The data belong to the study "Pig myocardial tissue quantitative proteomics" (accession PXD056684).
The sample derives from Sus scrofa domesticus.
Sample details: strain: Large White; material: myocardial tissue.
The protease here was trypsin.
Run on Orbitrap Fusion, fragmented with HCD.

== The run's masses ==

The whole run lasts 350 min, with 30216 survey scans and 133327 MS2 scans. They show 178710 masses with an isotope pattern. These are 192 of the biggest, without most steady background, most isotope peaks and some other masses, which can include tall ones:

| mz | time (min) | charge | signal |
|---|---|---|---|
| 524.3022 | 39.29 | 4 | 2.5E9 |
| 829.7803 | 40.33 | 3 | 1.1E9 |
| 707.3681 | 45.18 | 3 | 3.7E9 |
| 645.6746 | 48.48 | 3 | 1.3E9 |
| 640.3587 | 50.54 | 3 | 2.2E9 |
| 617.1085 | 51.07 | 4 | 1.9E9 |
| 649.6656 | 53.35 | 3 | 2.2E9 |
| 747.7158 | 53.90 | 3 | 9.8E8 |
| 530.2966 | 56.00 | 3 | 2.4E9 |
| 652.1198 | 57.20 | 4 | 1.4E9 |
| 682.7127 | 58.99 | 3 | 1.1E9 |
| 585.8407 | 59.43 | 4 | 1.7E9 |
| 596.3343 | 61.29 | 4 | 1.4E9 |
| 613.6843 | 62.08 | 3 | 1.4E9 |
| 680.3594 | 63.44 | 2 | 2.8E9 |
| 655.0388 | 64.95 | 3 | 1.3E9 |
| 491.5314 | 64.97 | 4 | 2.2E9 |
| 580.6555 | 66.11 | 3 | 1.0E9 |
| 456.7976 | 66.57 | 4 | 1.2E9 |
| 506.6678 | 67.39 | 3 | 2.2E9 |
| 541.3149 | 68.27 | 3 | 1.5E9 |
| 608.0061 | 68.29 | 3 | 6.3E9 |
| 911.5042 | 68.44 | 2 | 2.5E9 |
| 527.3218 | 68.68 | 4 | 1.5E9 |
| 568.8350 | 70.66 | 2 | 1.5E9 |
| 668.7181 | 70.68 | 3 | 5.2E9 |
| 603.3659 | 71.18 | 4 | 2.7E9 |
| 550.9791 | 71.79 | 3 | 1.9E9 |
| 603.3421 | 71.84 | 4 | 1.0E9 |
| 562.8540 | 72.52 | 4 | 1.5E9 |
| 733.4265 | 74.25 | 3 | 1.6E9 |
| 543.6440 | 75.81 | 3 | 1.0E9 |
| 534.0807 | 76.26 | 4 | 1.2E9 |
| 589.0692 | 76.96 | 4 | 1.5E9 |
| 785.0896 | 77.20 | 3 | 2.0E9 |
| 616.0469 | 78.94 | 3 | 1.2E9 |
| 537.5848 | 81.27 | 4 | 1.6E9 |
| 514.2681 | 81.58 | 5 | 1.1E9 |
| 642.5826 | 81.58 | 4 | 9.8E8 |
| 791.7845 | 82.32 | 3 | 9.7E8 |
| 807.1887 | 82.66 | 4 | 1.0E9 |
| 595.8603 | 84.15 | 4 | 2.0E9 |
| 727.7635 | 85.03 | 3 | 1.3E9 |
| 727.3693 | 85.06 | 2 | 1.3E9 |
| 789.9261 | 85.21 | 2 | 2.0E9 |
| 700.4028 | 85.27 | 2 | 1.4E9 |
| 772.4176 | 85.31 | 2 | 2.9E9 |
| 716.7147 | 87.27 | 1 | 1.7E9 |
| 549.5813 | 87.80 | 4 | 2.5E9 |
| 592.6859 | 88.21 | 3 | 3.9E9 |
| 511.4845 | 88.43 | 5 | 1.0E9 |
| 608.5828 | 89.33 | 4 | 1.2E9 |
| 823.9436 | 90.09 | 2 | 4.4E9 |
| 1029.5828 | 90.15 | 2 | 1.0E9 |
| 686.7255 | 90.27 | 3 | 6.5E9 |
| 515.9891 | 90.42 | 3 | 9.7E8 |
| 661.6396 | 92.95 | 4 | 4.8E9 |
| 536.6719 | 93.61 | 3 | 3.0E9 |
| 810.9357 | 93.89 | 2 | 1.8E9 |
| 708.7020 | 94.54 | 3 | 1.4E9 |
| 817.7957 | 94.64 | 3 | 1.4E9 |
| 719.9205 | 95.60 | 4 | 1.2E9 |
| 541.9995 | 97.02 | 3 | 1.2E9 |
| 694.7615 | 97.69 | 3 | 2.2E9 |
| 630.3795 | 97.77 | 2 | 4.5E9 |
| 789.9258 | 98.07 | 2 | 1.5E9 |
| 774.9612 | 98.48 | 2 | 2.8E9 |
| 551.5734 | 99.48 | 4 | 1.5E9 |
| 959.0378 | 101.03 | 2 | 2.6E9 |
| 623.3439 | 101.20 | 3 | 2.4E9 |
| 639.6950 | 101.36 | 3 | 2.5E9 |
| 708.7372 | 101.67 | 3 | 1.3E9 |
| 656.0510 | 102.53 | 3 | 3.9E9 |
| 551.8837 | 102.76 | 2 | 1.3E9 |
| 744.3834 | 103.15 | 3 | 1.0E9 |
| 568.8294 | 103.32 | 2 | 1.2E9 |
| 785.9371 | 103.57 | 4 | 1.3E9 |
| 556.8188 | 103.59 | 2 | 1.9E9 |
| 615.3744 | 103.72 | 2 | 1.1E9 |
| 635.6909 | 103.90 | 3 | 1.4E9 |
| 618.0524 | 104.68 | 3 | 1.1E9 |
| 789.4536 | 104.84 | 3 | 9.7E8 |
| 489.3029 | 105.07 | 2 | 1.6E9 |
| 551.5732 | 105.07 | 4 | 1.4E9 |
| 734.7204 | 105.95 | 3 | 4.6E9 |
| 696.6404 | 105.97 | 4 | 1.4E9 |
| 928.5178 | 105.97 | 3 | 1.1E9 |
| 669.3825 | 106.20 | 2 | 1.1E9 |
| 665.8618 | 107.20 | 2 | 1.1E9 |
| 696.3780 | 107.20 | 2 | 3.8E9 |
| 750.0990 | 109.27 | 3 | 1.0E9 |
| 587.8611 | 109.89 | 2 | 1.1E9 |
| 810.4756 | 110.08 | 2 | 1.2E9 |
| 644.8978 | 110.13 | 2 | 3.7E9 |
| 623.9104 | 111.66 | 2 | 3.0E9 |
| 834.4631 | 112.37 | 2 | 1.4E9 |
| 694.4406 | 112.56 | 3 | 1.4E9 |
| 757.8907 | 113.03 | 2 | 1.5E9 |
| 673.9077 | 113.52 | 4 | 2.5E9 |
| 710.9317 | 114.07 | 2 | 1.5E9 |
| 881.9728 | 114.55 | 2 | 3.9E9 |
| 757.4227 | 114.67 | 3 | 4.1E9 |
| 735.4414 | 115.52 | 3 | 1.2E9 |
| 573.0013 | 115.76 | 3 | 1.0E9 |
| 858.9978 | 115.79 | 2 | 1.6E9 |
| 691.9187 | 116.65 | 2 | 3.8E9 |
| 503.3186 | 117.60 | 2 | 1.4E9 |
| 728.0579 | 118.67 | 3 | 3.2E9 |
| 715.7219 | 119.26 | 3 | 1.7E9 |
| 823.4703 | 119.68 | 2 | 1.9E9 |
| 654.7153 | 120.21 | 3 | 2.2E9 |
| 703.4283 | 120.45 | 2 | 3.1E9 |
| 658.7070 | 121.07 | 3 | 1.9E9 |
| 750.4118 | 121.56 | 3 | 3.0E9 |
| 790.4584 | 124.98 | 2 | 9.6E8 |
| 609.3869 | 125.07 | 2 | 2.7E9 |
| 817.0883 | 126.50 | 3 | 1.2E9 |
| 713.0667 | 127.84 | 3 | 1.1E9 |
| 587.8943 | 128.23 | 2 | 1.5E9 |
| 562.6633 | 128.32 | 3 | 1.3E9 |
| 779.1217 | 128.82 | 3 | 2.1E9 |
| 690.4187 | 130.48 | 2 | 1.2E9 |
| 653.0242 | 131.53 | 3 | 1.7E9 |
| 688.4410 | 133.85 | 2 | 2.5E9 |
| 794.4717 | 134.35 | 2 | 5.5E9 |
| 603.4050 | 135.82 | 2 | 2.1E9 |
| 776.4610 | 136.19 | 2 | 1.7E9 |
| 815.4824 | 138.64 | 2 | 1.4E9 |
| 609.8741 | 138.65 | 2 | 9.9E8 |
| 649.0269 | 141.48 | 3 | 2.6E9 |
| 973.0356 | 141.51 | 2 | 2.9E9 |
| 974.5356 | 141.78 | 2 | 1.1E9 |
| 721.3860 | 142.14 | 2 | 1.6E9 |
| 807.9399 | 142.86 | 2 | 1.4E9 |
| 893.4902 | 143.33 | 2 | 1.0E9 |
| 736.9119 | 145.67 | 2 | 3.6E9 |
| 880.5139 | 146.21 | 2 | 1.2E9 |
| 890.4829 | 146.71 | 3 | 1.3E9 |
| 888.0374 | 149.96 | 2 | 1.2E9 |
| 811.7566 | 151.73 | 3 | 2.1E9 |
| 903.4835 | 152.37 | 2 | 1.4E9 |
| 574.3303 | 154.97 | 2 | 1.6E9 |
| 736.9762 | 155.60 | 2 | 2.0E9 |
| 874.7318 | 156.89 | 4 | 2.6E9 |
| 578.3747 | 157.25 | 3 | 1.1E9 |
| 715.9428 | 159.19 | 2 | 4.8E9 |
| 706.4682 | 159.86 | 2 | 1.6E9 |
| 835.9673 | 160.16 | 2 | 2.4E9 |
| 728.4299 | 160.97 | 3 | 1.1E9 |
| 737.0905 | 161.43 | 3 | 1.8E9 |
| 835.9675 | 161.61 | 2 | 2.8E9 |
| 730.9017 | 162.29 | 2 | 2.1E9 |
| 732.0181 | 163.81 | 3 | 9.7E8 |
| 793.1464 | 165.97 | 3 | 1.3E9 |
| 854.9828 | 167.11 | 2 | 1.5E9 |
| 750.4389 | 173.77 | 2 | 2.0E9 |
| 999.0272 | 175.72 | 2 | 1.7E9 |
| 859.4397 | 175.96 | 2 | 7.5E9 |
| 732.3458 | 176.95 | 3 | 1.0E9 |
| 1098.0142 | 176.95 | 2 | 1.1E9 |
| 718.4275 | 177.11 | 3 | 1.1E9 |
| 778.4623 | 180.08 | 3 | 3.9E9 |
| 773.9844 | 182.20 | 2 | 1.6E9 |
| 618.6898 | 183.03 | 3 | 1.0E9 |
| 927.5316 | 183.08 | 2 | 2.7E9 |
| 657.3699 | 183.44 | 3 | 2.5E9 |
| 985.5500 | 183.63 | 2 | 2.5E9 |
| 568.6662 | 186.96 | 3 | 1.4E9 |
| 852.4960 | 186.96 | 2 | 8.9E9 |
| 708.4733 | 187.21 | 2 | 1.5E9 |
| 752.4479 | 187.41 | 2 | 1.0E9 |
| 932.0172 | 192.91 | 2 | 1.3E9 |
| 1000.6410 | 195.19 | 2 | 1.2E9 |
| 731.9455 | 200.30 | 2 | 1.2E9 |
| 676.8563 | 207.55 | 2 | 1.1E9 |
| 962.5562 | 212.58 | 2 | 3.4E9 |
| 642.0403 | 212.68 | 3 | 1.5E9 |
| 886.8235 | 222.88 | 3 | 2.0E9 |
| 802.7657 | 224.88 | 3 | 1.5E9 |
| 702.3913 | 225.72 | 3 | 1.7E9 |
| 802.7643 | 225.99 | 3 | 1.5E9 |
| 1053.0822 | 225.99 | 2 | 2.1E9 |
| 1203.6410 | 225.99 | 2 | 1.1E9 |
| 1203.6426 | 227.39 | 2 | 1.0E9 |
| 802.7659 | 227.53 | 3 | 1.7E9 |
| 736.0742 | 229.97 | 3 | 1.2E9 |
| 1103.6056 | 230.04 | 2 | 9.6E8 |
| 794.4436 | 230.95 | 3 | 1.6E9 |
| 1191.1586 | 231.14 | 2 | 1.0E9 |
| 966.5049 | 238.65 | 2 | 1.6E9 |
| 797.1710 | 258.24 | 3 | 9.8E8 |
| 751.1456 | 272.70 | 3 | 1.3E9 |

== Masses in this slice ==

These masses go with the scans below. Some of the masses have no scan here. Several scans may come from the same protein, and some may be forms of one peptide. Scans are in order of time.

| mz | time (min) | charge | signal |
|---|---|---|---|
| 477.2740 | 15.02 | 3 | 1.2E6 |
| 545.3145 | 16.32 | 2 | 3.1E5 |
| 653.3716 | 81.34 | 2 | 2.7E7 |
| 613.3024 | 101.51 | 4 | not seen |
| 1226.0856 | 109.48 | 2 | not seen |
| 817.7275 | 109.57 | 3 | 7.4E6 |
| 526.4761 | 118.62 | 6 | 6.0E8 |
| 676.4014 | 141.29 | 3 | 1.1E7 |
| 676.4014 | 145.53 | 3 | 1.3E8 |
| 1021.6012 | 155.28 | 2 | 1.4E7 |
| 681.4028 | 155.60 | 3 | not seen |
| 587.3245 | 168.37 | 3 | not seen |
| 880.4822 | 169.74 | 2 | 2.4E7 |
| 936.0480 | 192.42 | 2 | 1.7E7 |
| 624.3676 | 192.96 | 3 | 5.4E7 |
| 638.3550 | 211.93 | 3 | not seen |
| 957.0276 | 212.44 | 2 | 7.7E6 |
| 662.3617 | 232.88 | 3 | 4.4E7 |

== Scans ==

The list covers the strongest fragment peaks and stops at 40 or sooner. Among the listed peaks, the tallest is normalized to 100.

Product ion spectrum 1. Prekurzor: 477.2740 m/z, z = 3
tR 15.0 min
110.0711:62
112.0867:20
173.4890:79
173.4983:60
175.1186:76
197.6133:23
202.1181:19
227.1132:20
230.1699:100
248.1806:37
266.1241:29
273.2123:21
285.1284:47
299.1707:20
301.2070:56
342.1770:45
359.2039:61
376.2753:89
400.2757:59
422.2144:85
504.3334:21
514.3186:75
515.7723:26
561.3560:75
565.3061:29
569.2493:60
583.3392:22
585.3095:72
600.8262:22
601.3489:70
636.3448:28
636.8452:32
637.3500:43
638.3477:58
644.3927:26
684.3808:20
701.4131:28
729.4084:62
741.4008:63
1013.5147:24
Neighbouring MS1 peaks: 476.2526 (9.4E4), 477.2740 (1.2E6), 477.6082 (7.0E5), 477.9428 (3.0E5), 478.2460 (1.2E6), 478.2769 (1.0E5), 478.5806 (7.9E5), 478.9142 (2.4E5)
Top hit: [TMT6plex]-AVNSAGVSRPSR (prob. 99%)
Source protein: Myomesin 2 (MYOM2, A0A8D1E6J6)
Fragment ions:
110.0711:62 n/a
112.0867:20 imm(R-NH3)
173.4890:79 n/a
173.4983:60 n/a
175.1186:76 y1
197.6133:23 n/a
202.1181:19 n/a
227.1132:20 n/a
230.1699:100 tag ion
248.1806:37 n/a
266.1241:29 n/a
273.2123:21 a1
285.1284:47 n/a
299.1707:20 n/a
301.2070:56 b1
342.1770:45 y3-NH3
359.2039:61 y3
376.2753:89 n/a
400.2757:59 b2
422.2144:85 n/a
504.3334:21 n/a
514.3186:75 b3
515.7723:26 y10²⁺
561.3560:75 n/a
565.3061:29 y11²⁺
569.2493:60 n/a
583.3392:22 b4-H2O
585.3095:72 y5-NH3
600.8262:22 n/a
601.3489:70 b4
636.3448:28 n/a
636.8452:32 n/a
637.3500:43 n/a
638.3477:58 n/a
644.3927:26 n/a
684.3808:20 y6-NH3
701.4131:28 a6
729.4084:62 b6
741.4008:63 y7-NH3
1013.5147:24 y10-NH3

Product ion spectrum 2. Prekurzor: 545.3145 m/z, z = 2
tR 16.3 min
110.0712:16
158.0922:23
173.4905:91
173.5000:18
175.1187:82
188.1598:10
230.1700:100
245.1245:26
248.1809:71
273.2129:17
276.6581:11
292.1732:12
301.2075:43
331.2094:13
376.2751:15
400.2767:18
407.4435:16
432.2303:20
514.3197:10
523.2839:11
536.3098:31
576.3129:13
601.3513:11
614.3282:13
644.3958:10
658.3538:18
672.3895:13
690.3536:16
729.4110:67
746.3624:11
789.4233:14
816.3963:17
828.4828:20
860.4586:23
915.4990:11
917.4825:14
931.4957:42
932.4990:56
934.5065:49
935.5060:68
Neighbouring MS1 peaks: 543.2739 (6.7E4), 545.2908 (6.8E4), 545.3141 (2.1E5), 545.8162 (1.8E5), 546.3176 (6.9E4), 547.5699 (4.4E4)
Compared with scan 1, this peptide measures about 340.19 Da lighter. Shared peaks include that scan's b1, b2, b3, b4, b6 and y1.
Top hit: [TMT6plex]-AVNSAGVSR (prob. 99%)
Source protein: Myomesin 2 (MYOM2, A0A8D1E6J6)
Fragment ions:
110.0712:16 n/a
158.0922:23 y1-NH3
173.4905:91 n/a
173.5000:18 n/a
175.1187:82 y1
188.1598:10 n/a
230.1700:100 tag ion
245.1245:26 y2-NH3
248.1809:71 n/a
273.2129:17 a1
276.6581:11 n/a
292.1732:12 n/a
301.2075:43 b1
331.2094:13 n/a
376.2751:15 n/a
400.2767:18 b2
407.4435:16 n/a
432.2303:20 n/a
514.3197:10 b3
523.2839:11 n/a
536.3098:31 precursor-H2O²⁺
576.3129:13 y6
601.3513:11 b4
614.3282:13 n/a
644.3958:10 a5
658.3538:18 n/a
672.3895:13 b5
690.3536:16 y7
729.4110:67 b6
746.3624:11 n/a
789.4233:14 y8
816.3963:17 n/a
828.4828:20 b7
860.4586:23 n/a
915.4990:11 n/a
917.4825:14 n/a
931.4957:42 n/a
932.4990:56 n/a
934.5065:49 n/a
935.5060:68 n/a

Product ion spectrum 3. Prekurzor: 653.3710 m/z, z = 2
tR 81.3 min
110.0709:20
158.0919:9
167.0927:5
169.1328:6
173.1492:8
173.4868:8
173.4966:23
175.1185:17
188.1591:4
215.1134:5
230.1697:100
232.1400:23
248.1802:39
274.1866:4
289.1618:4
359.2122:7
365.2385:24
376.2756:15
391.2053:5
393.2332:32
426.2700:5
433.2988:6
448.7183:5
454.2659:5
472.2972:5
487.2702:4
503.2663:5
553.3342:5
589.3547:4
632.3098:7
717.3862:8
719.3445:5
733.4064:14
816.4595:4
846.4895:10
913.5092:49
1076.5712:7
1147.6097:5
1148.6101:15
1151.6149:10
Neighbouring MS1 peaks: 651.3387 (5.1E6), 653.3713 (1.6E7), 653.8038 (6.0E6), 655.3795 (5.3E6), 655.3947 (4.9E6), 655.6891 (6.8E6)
Top hit: [TMT6plex]-YPVSGLVEGR (prob. 99%)
Source protein: Myomesin 2 (MYOM2, A0A8D1E6J6)
Fragment ions:
110.0709:20 n/a
158.0919:9 y1-NH3
167.0927:5 n/a
169.1328:6 n/a
173.1492:8 n/a
173.4868:8 n/a
173.4966:23 n/a
175.1185:17 y1
188.1591:4 n/a
215.1134:5 y2-NH3
230.1697:100 tag ion
232.1400:23 y2
248.1802:39 n/a
274.1866:4 n/a
289.1618:4 n/a
359.2122:7 n/a
365.2385:24 a1
376.2756:15 n/a
391.2053:5 n/a
393.2332:32 b1
426.2700:5 n/a
433.2988:6 n/a
448.7183:5 n/a
454.2659:5 internal PVSGL
472.2972:5 n/a
487.2702:4 n/a
503.2663:5 n/a
553.3342:5 internal PVSGLV
589.3547:4 b3
632.3098:7 n/a
717.3862:8 y7
719.3445:5 n/a
733.4064:14 b5
816.4595:4 y8
846.4895:10 b6
913.5092:49 y9
1076.5712:7 n/a
1147.6097:5 n/a
1148.6101:15 n/a
1151.6149:10 n/a

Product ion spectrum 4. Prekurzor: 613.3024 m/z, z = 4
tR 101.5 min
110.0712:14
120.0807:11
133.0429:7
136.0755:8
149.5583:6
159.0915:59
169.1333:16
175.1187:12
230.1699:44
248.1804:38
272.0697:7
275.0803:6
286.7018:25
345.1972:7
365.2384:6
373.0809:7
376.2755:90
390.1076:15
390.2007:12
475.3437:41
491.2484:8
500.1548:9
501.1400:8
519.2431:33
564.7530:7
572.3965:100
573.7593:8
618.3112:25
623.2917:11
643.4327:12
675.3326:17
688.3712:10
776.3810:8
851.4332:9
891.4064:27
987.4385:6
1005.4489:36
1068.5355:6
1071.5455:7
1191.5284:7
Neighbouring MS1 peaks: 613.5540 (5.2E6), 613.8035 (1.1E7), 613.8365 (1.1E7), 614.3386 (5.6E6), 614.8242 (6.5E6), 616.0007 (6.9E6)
Top hit: [TMT6plex]-C[Carbamidomethyl]EVGTDNWVQC[Carbamidomethyl]NDAPVK[TMT6plex] (prob. 99%)
Source protein: Myomesin 2 (MYOM2, A0A8D1E6J6)
Fragment ions:
110.0712:14 n/a
120.0807:11 n/a
133.0429:7 imm(C(cam))
136.0755:8 n/a
149.5583:6 n/a
159.0915:59 imm(W)
169.1333:16 n/a
175.1187:12 n/a
230.1699:44 tag ion
248.1804:38 n/a
272.0697:7 n/a
275.0803:6 internal C[Carbamidomethyl]N
286.7018:25 y3²⁺
345.1972:7 n/a
365.2384:6 n/a
373.0809:7 n/a
376.2755:90 y1
390.1076:15 internal C[Carbamidomethyl]ND
390.2007:12 b1
475.3437:41 y2
491.2484:8 a2
500.1548:9 n/a
501.1400:8 n/a
519.2431:33 b2
564.7530:7 n/a
572.3965:100 y3
573.7593:8 n/a
618.3112:25 b3
623.2917:11 n/a
643.4327:12 y4
675.3326:17 b4
688.3712:10 n/a
776.3810:8 b5
851.4332:9 n/a
891.4064:27 b6
987.4385:6 b7-H2O
1005.4489:36 b7
1068.5355:6 n/a
1071.5455:7 n/a
1191.5284:7 b8

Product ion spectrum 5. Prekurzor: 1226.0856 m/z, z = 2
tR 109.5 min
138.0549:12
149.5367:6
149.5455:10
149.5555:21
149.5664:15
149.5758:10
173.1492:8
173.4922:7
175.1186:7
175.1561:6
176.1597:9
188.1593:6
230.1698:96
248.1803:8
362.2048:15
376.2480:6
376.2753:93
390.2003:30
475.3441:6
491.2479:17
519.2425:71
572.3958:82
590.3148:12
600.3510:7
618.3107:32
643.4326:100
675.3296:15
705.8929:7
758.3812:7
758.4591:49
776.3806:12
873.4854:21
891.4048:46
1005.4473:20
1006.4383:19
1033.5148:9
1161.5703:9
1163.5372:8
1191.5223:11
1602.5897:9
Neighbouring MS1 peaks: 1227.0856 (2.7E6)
Relative to scan 4, this peptide measures about 0.98 Da heavier. Shared peaks include scan 4's b5, b6, b7, b8, y1, y2, y3 and y4.
Top hit: [TMT6plex]-C[Carbamidomethyl]EVGTDNWVQC[Carbamidomethyl]N[Deamidated]DAPVK[TMT6plex] (prob. 99%)
Source protein: Myomesin 2 (MYOM2, A0A8D1E6J6)
Fragment ions:
138.0549:12 n/a
149.5367:6 n/a
149.5455:10 n/a
149.5555:21 n/a
149.5664:15 n/a
149.5758:10 n/a
173.1492:8 n/a
173.4922:7 n/a
175.1186:7 n/a
175.1561:6 n/a
176.1597:9 n/a
188.1593:6 n/a
230.1698:96 tag ion
248.1803:8 n/a
362.2048:15 a1
376.2480:6 n/a
376.2753:93 y1
390.2003:30 b1
475.3441:6 y2
491.2479:17 a2
519.2425:71 b2
572.3958:82 y3
590.3148:12 a3
600.3510:7 n/a
618.3107:32 b3
643.4326:100 y4
675.3296:15 b4
705.8929:7 n/a
758.3812:7 n/a
758.4591:49 y5
776.3806:12 b5
873.4854:21 y6
891.4048:46 b6
1005.4473:20 b7
1006.4383:19 n/a
1033.5148:9 y7
1161.5703:9 y8
1163.5372:8 a8
1191.5223:11 b8
1602.5897:9 n/a

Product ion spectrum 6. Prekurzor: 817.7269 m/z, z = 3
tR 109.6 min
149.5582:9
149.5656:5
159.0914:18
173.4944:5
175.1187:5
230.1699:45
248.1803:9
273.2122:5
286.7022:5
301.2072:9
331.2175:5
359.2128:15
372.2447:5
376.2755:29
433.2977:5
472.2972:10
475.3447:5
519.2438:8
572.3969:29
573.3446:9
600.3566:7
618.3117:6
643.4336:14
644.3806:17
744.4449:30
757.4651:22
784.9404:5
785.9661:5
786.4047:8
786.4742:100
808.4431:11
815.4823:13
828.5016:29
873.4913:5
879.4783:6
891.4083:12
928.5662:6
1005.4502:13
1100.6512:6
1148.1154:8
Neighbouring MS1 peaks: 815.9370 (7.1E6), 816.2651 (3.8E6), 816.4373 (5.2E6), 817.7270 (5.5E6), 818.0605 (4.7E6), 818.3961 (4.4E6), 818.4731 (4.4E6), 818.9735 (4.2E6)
Same neutral mass as scan 5, at another charge and at about the same time. The peaks in common include that scan's b3, b6, b7, y1, y2, y3, y4 and y6.
Top hit: [TMT6plex]-C[Carbamidomethyl]EVGTDNWVQC[Carbamidomethyl]N[Deamidated]DAPVK[TMT6plex] (prob. 90%)
Source protein: Myomesin 2 (MYOM2, A0A8D1E6J6)
Fragment ions:
149.5582:9 n/a
149.5656:5 n/a
159.0914:18 imm(W)
173.4944:5 n/a
175.1187:5 n/a
230.1699:45 tag ion
248.1803:9 n/a
273.2122:5 n/a
286.7022:5 y3²⁺
301.2072:9 n/a
331.2175:5 n/a
359.2128:15 n/a
372.2447:5 n/a
376.2755:29 y1
433.2977:5 n/a
472.2972:10 n/a
475.3447:5 y2
519.2438:8 b2
572.3969:29 y3
573.3446:9 n/a
600.3566:7 n/a
618.3117:6 b3
643.4336:14 y4
644.3806:17 n/a
744.4449:30 n/a
757.4651:22 n/a
784.9404:5 n/a
785.9661:5 n/a
786.4047:8 n/a
786.4742:100 n/a
808.4431:11 n/a
815.4823:13 n/a
828.5016:29 n/a
873.4913:5 y6
879.4783:6 n/a
891.4083:12 b6
928.5662:6 n/a
1005.4502:13 b7
1100.6512:6 n/a
1148.1154:8 n/a

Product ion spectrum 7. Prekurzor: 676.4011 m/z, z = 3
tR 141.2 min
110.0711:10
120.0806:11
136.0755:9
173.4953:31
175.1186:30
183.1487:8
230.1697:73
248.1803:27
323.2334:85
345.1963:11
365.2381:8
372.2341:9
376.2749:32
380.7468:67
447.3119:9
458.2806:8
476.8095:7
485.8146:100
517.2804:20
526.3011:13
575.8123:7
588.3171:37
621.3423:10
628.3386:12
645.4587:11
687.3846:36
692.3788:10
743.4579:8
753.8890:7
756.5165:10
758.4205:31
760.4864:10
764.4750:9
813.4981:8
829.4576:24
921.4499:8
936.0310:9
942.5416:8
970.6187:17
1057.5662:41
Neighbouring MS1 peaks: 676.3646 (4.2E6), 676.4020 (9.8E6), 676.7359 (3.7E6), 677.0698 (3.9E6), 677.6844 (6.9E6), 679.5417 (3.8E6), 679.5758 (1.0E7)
Top hit: [TMT6plex]-ASEAVAALDPLDLK[TMT6plex]R (prob. 99%)
Source protein: Myomesin 2 (MYOM2, A0A8D1E6J6)
Fragment ions:
110.0711:10 n/a
120.0806:11 n/a
136.0755:9 n/a
173.4953:31 n/a
175.1186:30 y1
183.1487:8 n/a
230.1697:73 tag ion
248.1803:27 n/a
323.2334:85 y3²⁺
345.1963:11 n/a
365.2381:8 n/a
372.2341:9 y4-NH3²⁺
376.2749:32 n/a
380.7468:67 y4²⁺
447.3119:9 n/a
458.2806:8 n/a
476.8095:7 y6-H2O²⁺
485.8146:100 y6²⁺
517.2804:20 b3
526.3011:13 n/a
575.8123:7 n/a
588.3171:37 b4
621.3423:10 n/a
628.3386:12 n/a
645.4587:11 y3
687.3846:36 b5
692.3788:10 n/a
743.4579:8 y4-NH3
753.8890:7 n/a
756.5165:10 n/a
758.4205:31 b6
760.4864:10 y4
764.4750:9 n/a
813.4981:8 n/a
829.4576:24 b7
921.4499:8 n/a
936.0310:9 n/a
942.5416:8 b8
970.6187:17 y6
1057.5662:41 b9

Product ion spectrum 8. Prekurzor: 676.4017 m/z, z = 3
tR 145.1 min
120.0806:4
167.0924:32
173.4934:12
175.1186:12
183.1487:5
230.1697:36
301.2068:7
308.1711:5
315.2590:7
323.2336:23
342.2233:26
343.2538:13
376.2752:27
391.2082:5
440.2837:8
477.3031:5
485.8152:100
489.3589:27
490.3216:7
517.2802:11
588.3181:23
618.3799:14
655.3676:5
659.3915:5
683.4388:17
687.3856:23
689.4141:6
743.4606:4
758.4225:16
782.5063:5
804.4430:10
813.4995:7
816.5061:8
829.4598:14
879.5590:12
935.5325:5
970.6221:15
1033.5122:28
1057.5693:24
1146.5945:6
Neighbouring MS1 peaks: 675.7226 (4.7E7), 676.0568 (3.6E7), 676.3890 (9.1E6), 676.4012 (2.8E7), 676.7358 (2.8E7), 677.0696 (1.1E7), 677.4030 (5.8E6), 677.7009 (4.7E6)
The same precursor as scan 7, but 4 min later. The peaks in common include that scan's b5, b6, b7, b9, y1, y3²⁺, y6 and y6²⁺.
Top hit: [TMT6plex]-ASEAVAALDPLDLK[TMT6plex]R (prob. 99%)
Source protein: Myomesin 2 (MYOM2, A0A8D1E6J6)
Fragment ions:
120.0806:4 n/a
167.0924:32 n/a
173.4934:12 n/a
175.1186:12 y1
183.1487:5 n/a
230.1697:36 tag ion
301.2068:7 b1
308.1711:5 n/a
315.2590:7 n/a
323.2336:23 y3²⁺
342.2233:26 n/a
343.2538:13 n/a
376.2752:27 n/a
391.2082:5 n/a
440.2837:8 n/a
477.3031:5 y6-NH3²⁺
485.8152:100 y6²⁺
489.3589:27 n/a
490.3216:7 n/a
517.2802:11 b3
588.3181:23 b4
618.3799:14 n/a
655.3676:5 n/a
659.3915:5 a5
683.4388:17 n/a
687.3856:23 b5
689.4141:6 n/a
743.4606:4 y4-NH3
758.4225:16 b6
782.5063:5 n/a
804.4430:10 n/a
813.4995:7 n/a
816.5061:8 n/a
829.4598:14 b7
879.5590:12 n/a
935.5325:5 n/a
970.6221:15 y6
1033.5122:28 n/a
1057.5693:24 b9
1146.5945:6 n/a

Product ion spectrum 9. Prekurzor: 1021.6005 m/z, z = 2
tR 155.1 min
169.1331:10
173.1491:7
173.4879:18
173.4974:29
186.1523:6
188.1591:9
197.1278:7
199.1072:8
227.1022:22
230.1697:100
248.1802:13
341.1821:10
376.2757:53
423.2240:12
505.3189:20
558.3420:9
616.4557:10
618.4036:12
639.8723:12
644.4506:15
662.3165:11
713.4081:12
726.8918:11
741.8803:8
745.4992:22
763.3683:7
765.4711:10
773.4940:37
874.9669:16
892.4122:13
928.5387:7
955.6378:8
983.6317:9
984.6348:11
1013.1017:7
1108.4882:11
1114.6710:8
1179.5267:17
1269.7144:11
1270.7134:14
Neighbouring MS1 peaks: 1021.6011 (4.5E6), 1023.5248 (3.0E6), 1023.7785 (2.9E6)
Top hit: [TMT6plex]-GK[TMT6plex]EPLMYFIEK[TMT6plex] (prob. 99%)
Source protein: Myomesin 2 (MYOM2, A0A8D1E6J6)
Fragment ions:
169.1331:10 n/a
173.1491:7 n/a
173.4879:18 n/a
173.4974:29 n/a
186.1523:6 n/a
188.1591:9 n/a
197.1278:7 n/a
199.1072:8 n/a
227.1022:22 n/a
230.1697:100 tag ion
248.1802:13 n/a
341.1821:10 n/a
376.2757:53 y1
423.2240:12 n/a
505.3189:20 y2
558.3420:9 n/a
616.4557:10 a2
618.4036:12 y3
639.8723:12 n/a
644.4506:15 b2
662.3165:11 n/a
713.4081:12 n/a
726.8918:11 n/a
741.8803:8 n/a
745.4992:22 a3
763.3683:7 n/a
765.4711:10 y4
773.4940:37 b3
874.9669:16 n/a
892.4122:13 n/a
928.5387:7 y5
955.6378:8 a5
983.6317:9 b5
984.6348:11 b5+i
1013.1017:7 n/a
1108.4882:11 n/a
1114.6710:8 b6
1179.5267:17 n/a
1269.7144:11 y8
1270.7134:14 y8+i

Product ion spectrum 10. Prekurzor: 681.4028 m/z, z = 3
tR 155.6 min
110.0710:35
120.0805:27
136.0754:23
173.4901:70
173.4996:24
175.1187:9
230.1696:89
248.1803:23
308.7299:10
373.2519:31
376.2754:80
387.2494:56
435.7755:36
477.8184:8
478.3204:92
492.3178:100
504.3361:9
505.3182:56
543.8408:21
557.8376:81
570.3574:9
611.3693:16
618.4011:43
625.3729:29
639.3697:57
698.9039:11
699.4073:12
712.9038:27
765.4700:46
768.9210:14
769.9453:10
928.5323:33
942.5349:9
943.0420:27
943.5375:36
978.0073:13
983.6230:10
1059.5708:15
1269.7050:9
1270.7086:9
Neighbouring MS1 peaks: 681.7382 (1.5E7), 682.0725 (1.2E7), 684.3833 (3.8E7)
The same neutral mass as scan 9, at another charge. The peaks in common include that scan's b5, y1, y2, y3, y4, y5 and y8.
Top hit: [TMT6plex]-GK[TMT6plex]EPLMYFIEK[TMT6plex] (prob. 99%)
Source protein: Myomesin 2 (MYOM2, A0A8D1E6J6)
Fragment ions:
110.0710:35 n/a
120.0805:27 imm(F)
136.0754:23 imm(Y)
173.4901:70 n/a
173.4996:24 n/a
175.1187:9 n/a
230.1696:89 tag ion
248.1803:23 n/a
308.7299:10 n/a
373.2519:31 n/a
376.2754:80 y1
387.2494:56 b3²⁺
435.7755:36 b4²⁺
477.8184:8 n/a
478.3204:92 n/a
492.3178:100 b5²⁺
504.3361:9 n/a
505.3182:56 y2
543.8408:21 n/a
557.8376:81 b6²⁺
570.3574:9 n/a
611.3693:16 n/a
618.4011:43 y3
625.3729:29 n/a
639.3697:57 b7²⁺
698.9039:11 n/a
699.4073:12 n/a
712.9038:27 b8²⁺
765.4700:46 y4
768.9210:14 n/a
769.9453:10 n/a
928.5323:33 y5
942.5349:9 n/a
943.0420:27 n/a
943.5375:36 n/a
978.0073:13 n/a
983.6230:10 b5
1059.5708:15 y6
1269.7050:9 y8
1270.7086:9 y8+i

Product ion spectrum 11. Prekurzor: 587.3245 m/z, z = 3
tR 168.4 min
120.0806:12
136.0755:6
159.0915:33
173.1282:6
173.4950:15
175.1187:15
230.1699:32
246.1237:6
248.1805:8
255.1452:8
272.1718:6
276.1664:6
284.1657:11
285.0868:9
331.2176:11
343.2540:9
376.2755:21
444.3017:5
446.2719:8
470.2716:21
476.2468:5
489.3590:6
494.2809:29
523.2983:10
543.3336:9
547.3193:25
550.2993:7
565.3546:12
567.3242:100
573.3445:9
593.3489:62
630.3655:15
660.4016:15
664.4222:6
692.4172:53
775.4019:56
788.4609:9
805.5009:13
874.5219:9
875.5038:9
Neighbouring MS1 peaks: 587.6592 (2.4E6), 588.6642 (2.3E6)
Top hit: [TMT6plex]-TYVVLSWDPPTPR (prob. 99%)
Source protein: Myomesin 2 (MYOM2, A0A8D1E6J6)
Fragment ions:
120.0806:12 n/a
136.0755:6 imm(Y)
159.0915:33 imm(W)
173.1282:6 n/a
173.4950:15 n/a
175.1187:15 y1
230.1699:32 tag ion
246.1237:6 n/a
248.1805:8 n/a
255.1452:8 y2-NH3
272.1718:6 y2
276.1664:6 n/a
284.1657:11 y5²⁺
285.0868:9 n/a
331.2176:11 b1
343.2540:9 n/a
376.2755:21 n/a
444.3017:5 n/a
446.2719:8 n/a
470.2716:21 y4
476.2468:5 n/a
489.3590:6 n/a
494.2809:29 b2
523.2983:10 n/a
543.3336:9 n/a
547.3193:25 n/a
550.2993:7 y5-NH3
565.3546:12 a3
567.3242:100 y5
573.3445:9 n/a
593.3489:62 b3
630.3655:15 n/a
660.4016:15 n/a
664.4222:6 a4
692.4172:53 b4
775.4019:56 n/a
788.4609:9 n/a
805.5009:13 b5
874.5219:9 b6-H2O
875.5038:9 n/a

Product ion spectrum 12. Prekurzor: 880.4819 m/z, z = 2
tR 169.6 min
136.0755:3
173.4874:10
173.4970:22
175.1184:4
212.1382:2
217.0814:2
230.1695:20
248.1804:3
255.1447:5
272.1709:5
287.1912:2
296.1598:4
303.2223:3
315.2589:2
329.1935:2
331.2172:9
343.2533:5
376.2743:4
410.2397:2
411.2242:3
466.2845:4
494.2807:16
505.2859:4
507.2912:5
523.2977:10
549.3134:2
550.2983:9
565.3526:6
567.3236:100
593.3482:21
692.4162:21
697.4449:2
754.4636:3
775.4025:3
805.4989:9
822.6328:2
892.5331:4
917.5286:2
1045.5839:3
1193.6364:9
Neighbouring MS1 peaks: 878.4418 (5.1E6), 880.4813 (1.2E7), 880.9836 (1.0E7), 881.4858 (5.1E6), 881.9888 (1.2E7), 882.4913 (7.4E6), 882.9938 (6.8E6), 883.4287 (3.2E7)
Same neutral mass as scan 11, at another charge. Recurring here: that scan's b1, b2, b3, b4, b5, y1, y2 and y5.
Top hit: [TMT6plex]-TYVVLSWDPPTPR (prob. 99%)
Source protein: Myomesin 2 (MYOM2, A0A8D1E6J6)
Fragment ions:
136.0755:3 imm(Y)
173.4874:10 n/a
173.4970:22 n/a
175.1184:4 y1
212.1382:2 n/a
217.0814:2 n/a
230.1695:20 tag ion
248.1804:3 n/a
255.1447:5 y2-NH3
272.1709:5 y2
287.1912:2 n/a
296.1598:4 internal PPT
303.2223:3 a1
315.2589:2 n/a
329.1935:2 n/a
331.2172:9 b1
343.2533:5 n/a
376.2743:4 n/a
410.2397:2 n/a
411.2242:3 n/a
466.2845:4 a2
494.2807:16 b2
505.2859:4 n/a
507.2912:5 n/a
523.2977:10 n/a
549.3134:2 y5-H2O
550.2983:9 y5-NH3
565.3526:6 a3
567.3236:100 y5
593.3482:21 b3
692.4162:21 b4
697.4449:2 n/a
754.4636:3 n/a
775.4025:3 n/a
805.4989:9 b5
822.6328:2 n/a
892.5331:4 b6
917.5286:2 n/a
1045.5839:3 n/a
1193.6364:9 b8

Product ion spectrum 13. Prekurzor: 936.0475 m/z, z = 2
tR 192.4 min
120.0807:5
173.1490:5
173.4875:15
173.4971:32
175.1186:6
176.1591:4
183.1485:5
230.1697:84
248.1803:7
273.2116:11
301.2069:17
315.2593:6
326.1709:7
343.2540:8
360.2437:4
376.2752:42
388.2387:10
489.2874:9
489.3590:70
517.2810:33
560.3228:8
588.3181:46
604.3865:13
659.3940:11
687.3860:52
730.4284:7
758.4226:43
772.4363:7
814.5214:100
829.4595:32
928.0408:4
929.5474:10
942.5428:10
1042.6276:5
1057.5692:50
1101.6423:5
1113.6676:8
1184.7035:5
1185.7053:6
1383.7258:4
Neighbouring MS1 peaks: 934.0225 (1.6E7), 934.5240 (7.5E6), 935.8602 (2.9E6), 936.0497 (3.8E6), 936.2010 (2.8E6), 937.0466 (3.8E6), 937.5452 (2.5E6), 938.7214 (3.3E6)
Against scan 7, this peptide measures about 156.10 Da lighter. Shared peaks include that scan's b3, b4, b5, b6, b7, b8 and b9. Moved by the same mass: scan 7's y3 to 489.3590 (y2 here), y4 to 604.3865 (y3 here), y6 to 814.5214 (y5 here).
Top hit: [TMT6plex]-ASEAVAALDPLDLK[TMT6plex] (prob. 99%)
Source protein: Myomesin 2 (MYOM2, A0A8D1E6J6)
Fragment ions:
120.0807:5 n/a
173.1490:5 n/a
173.4875:15 n/a
173.4971:32 n/a
175.1186:6 n/a
176.1591:4 n/a
183.1485:5 n/a
230.1697:84 tag ion
248.1803:7 n/a
273.2116:11 a1
301.2069:17 b1
315.2593:6 n/a
326.1709:7 internal LDP
343.2540:8 n/a
360.2437:4 a2
376.2752:42 y1
388.2387:10 b2
489.2874:9 a3
489.3590:70 y2
517.2810:33 b3
560.3228:8 a4
588.3181:46 b4
604.3865:13 y3
659.3940:11 a5
687.3860:52 b5
730.4284:7 a6
758.4226:43 b6
772.4363:7 n/a
814.5214:100 y5
829.4595:32 b7
928.0408:4 n/a
929.5474:10 y6
942.5428:10 b8
1042.6276:5 y7
1057.5692:50 b9
1101.6423:5 n/a
1113.6676:8 y8
1184.7035:5 y9
1185.7053:6 y9+i
1383.7258:4 n/a

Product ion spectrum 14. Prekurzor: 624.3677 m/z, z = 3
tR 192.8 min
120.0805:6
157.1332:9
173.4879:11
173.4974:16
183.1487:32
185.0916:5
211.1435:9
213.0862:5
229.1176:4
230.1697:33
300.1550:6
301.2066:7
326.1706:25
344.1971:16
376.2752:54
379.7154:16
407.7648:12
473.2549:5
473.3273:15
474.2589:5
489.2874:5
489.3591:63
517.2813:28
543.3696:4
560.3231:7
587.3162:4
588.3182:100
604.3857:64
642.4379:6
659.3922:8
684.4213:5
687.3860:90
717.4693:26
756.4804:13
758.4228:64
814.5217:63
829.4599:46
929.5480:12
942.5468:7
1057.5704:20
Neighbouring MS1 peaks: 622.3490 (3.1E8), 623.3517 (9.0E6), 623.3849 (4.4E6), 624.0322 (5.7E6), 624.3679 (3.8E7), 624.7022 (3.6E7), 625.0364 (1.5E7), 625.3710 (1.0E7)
Same neutral mass as scan 13, in a different charge state and at about the same time. The peaks in common include scan 13's b7, b8, b9, y1, y2, y3, y5 and y6.
Top hit: [TMT6plex]-ASEAVAALDPLDLK[TMT6plex] (prob. 99%)
Source protein: Myomesin 2 (MYOM2, A0A8D1E6J6)
Fragment ions:
120.0805:6 n/a
157.1332:9 n/a
173.4879:11 n/a
173.4974:16 n/a
183.1487:32 internal PL-CO
185.0916:5 internal DP-CO
211.1435:9 internal PL
213.0862:5 internal DP
229.1176:4 internal LD
230.1697:33 tag ion
300.1550:6 internal EAV
301.2066:7 b1
326.1706:25 internal LDP
344.1971:16 n/a
376.2752:54 y1
379.7154:16 n/a
407.7648:12 y5²⁺
473.2549:5 n/a
473.3273:15 n/a
474.2589:5 n/a
489.2874:5 a3
489.3591:63 y2
517.2813:28 b3
543.3696:4 n/a
560.3231:7 a4
587.3162:4 n/a
588.3182:100 b4
604.3857:64 y3
642.4379:6 n/a
659.3922:8 a5
684.4213:5 n/a
687.3860:90 b5
717.4693:26 y4
756.4804:13 n/a
758.4228:64 b6
814.5217:63 y5
829.4599:46 b7
929.5480:12 y6
942.5468:7 b8
1057.5704:20 b9

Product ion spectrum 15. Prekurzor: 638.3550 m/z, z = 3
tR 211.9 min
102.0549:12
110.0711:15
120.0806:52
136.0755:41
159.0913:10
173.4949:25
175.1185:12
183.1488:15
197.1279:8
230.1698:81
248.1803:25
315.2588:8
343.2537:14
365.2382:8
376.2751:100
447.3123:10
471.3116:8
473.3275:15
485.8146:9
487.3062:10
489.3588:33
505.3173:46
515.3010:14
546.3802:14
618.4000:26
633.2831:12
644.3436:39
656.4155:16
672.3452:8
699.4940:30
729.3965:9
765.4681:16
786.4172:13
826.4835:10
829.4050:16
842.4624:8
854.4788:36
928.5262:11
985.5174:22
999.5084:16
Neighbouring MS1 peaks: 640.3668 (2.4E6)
Relative to scan 9, this peptide measures about 129.14 Da lighter. Recurring here: that scan's y1, y2, y3, y4 and y5. Shifted by that mass: that scan's b2 to 515.3010, b3 to 644.3436, b5 to 854.4788, b6 to 985.5174.
Top hit: [TMT6plex]-GK[Succinyl]EPLMYFIEK[TMT6plex] (prob. 90%)
Source protein: Myomesin 2 (MYOM2, A0A8D1E6J6)
Fragment ions:
102.0549:12 imm(E)
110.0711:15 n/a
120.0806:52 imm(F)
136.0755:41 imm(Y)
159.0913:10 n/a
173.4949:25 n/a
175.1185:12 n/a
183.1488:15 n/a
197.1279:8 n/a
230.1698:81 tag ion
248.1803:25 n/a
315.2588:8 n/a
343.2537:14 n/a
365.2382:8 n/a
376.2751:100 y1
447.3123:10 n/a
471.3116:8 n/a
473.3275:15 n/a
485.8146:9 n/a
487.3062:10 a2
489.3588:33 n/a
505.3173:46 y2
515.3010:14 b2
546.3802:14 n/a
618.4000:26 y3
633.2831:12 n/a
644.3436:39 b3
656.4155:16 n/a
672.3452:8 n/a
699.4940:30 n/a
729.3965:9 n/a
765.4681:16 y4
786.4172:13 n/a
826.4835:10 a5
829.4050:16 n/a
842.4624:8 n/a
854.4788:36 b5
928.5262:11 y5
985.5174:22 b6
999.5084:16 n/a

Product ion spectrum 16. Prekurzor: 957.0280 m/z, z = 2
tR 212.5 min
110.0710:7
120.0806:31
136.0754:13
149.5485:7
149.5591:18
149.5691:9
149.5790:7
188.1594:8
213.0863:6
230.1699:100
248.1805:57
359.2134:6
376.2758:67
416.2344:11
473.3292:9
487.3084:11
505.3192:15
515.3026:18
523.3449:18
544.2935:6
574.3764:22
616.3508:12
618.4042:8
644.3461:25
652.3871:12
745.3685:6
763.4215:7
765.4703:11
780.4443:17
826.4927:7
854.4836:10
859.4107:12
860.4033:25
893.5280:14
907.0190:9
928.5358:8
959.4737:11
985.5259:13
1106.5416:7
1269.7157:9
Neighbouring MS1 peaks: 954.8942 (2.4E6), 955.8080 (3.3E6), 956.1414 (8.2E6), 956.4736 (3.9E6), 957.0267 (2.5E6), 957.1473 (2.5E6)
Same neutral mass as scan 15, at another charge. Recurring here: scan 15's b3, b5, b6, y1, y2, y3, y4 and y5.
Top hit: [TMT6plex]-GK[Succinyl]EPLMYFIEK[TMT6plex] (prob. 90%)
Source protein: Myomesin 2 (MYOM2, A0A8D1E6J6)
Fragment ions:
110.0710:7 n/a
120.0806:31 imm(F)
136.0754:13 imm(Y)
149.5485:7 n/a
149.5591:18 n/a
149.5691:9 n/a
149.5790:7 n/a
188.1594:8 n/a
213.0863:6 n/a
230.1699:100 tag ion
248.1805:57 n/a
359.2134:6 n/a
376.2758:67 y1
416.2344:11 n/a
473.3292:9 n/a
487.3084:11 a2
505.3192:15 y2
515.3026:18 b2
523.3449:18 n/a
544.2935:6 n/a
574.3764:22 n/a
616.3508:12 a3
618.4042:8 y3
644.3461:25 b3
652.3871:12 n/a
745.3685:6 n/a
763.4215:7 n/a
765.4703:11 y4
780.4443:17 n/a
826.4927:7 a5
854.4836:10 b5
859.4107:12 n/a
860.4033:25 n/a
893.5280:14 n/a
907.0190:9 n/a
928.5358:8 y5
959.4737:11 n/a
985.5259:13 b6
1106.5416:7 n/a
1269.7157:9 y8

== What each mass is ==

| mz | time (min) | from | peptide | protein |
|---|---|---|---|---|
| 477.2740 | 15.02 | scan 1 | [TMT6plex]-AVNSAGVSRPSR | MYOM2 |
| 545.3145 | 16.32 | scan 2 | [TMT6plex]-AVNSAGVSR | MYOM2 |
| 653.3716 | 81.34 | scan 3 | [TMT6plex]-YPVSGLVEGR | MYOM2 |
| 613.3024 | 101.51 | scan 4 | [TMT6plex]-C[Carbamidomethyl]EVGTDNWVQC[Carbamidomethyl]NDAPVK[TMT6plex] | MYOM2 |
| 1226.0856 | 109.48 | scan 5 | [TMT6plex]-C[Carbamidomethyl]EVGTDNWVQC[Carbamidomethyl]N[Deamidated]DAPVK[TMT6plex] | MYOM2 |
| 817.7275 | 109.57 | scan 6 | [TMT6plex]-C[Carbamidomethyl]EVGTDNWVQC[Carbamidomethyl]N[Deamidated]DAPVK[TMT6plex] | MYOM2 |
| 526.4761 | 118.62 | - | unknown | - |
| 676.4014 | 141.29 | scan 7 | [TMT6plex]-ASEAVAALDPLDLK[TMT6plex]R | MYOM2 |
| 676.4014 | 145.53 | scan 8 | [TMT6plex]-ASEAVAALDPLDLK[TMT6plex]R | MYOM2 |
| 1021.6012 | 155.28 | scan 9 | [TMT6plex]-GK[TMT6plex]EPLMYFIEK[TMT6plex] | MYOM2 |
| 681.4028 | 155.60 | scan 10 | [TMT6plex]-GK[TMT6plex]EPLMYFIEK[TMT6plex] | MYOM2 |
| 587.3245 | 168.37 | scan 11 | [TMT6plex]-TYVVLSWDPPTPR | MYOM2 |
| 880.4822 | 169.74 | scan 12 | [TMT6plex]-TYVVLSWDPPTPR | MYOM2 |
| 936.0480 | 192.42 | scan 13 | [TMT6plex]-ASEAVAALDPLDLK[TMT6plex] | MYOM2 |
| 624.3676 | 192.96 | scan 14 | [TMT6plex]-ASEAVAALDPLDLK[TMT6plex] | MYOM2 |
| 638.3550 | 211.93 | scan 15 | [TMT6plex]-GK[Succinyl]EPLMYFIEK[TMT6plex] | MYOM2 |
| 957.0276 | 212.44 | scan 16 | [TMT6plex]-GK[Succinyl]EPLMYFIEK[TMT6plex] | MYOM2 |
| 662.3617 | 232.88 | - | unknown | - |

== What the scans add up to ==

- Scans 1, 2, 3, 4, 5, 6, 7, 8, 9, 10, 11, 12, 13, 14, 15 and 16: 8 peptides of Myomesin 2 (MYOM2, A0A8D1E6J6). These scans cover residues 444-460, 464-473, 481-507 and 547-570 of its 1484 residues.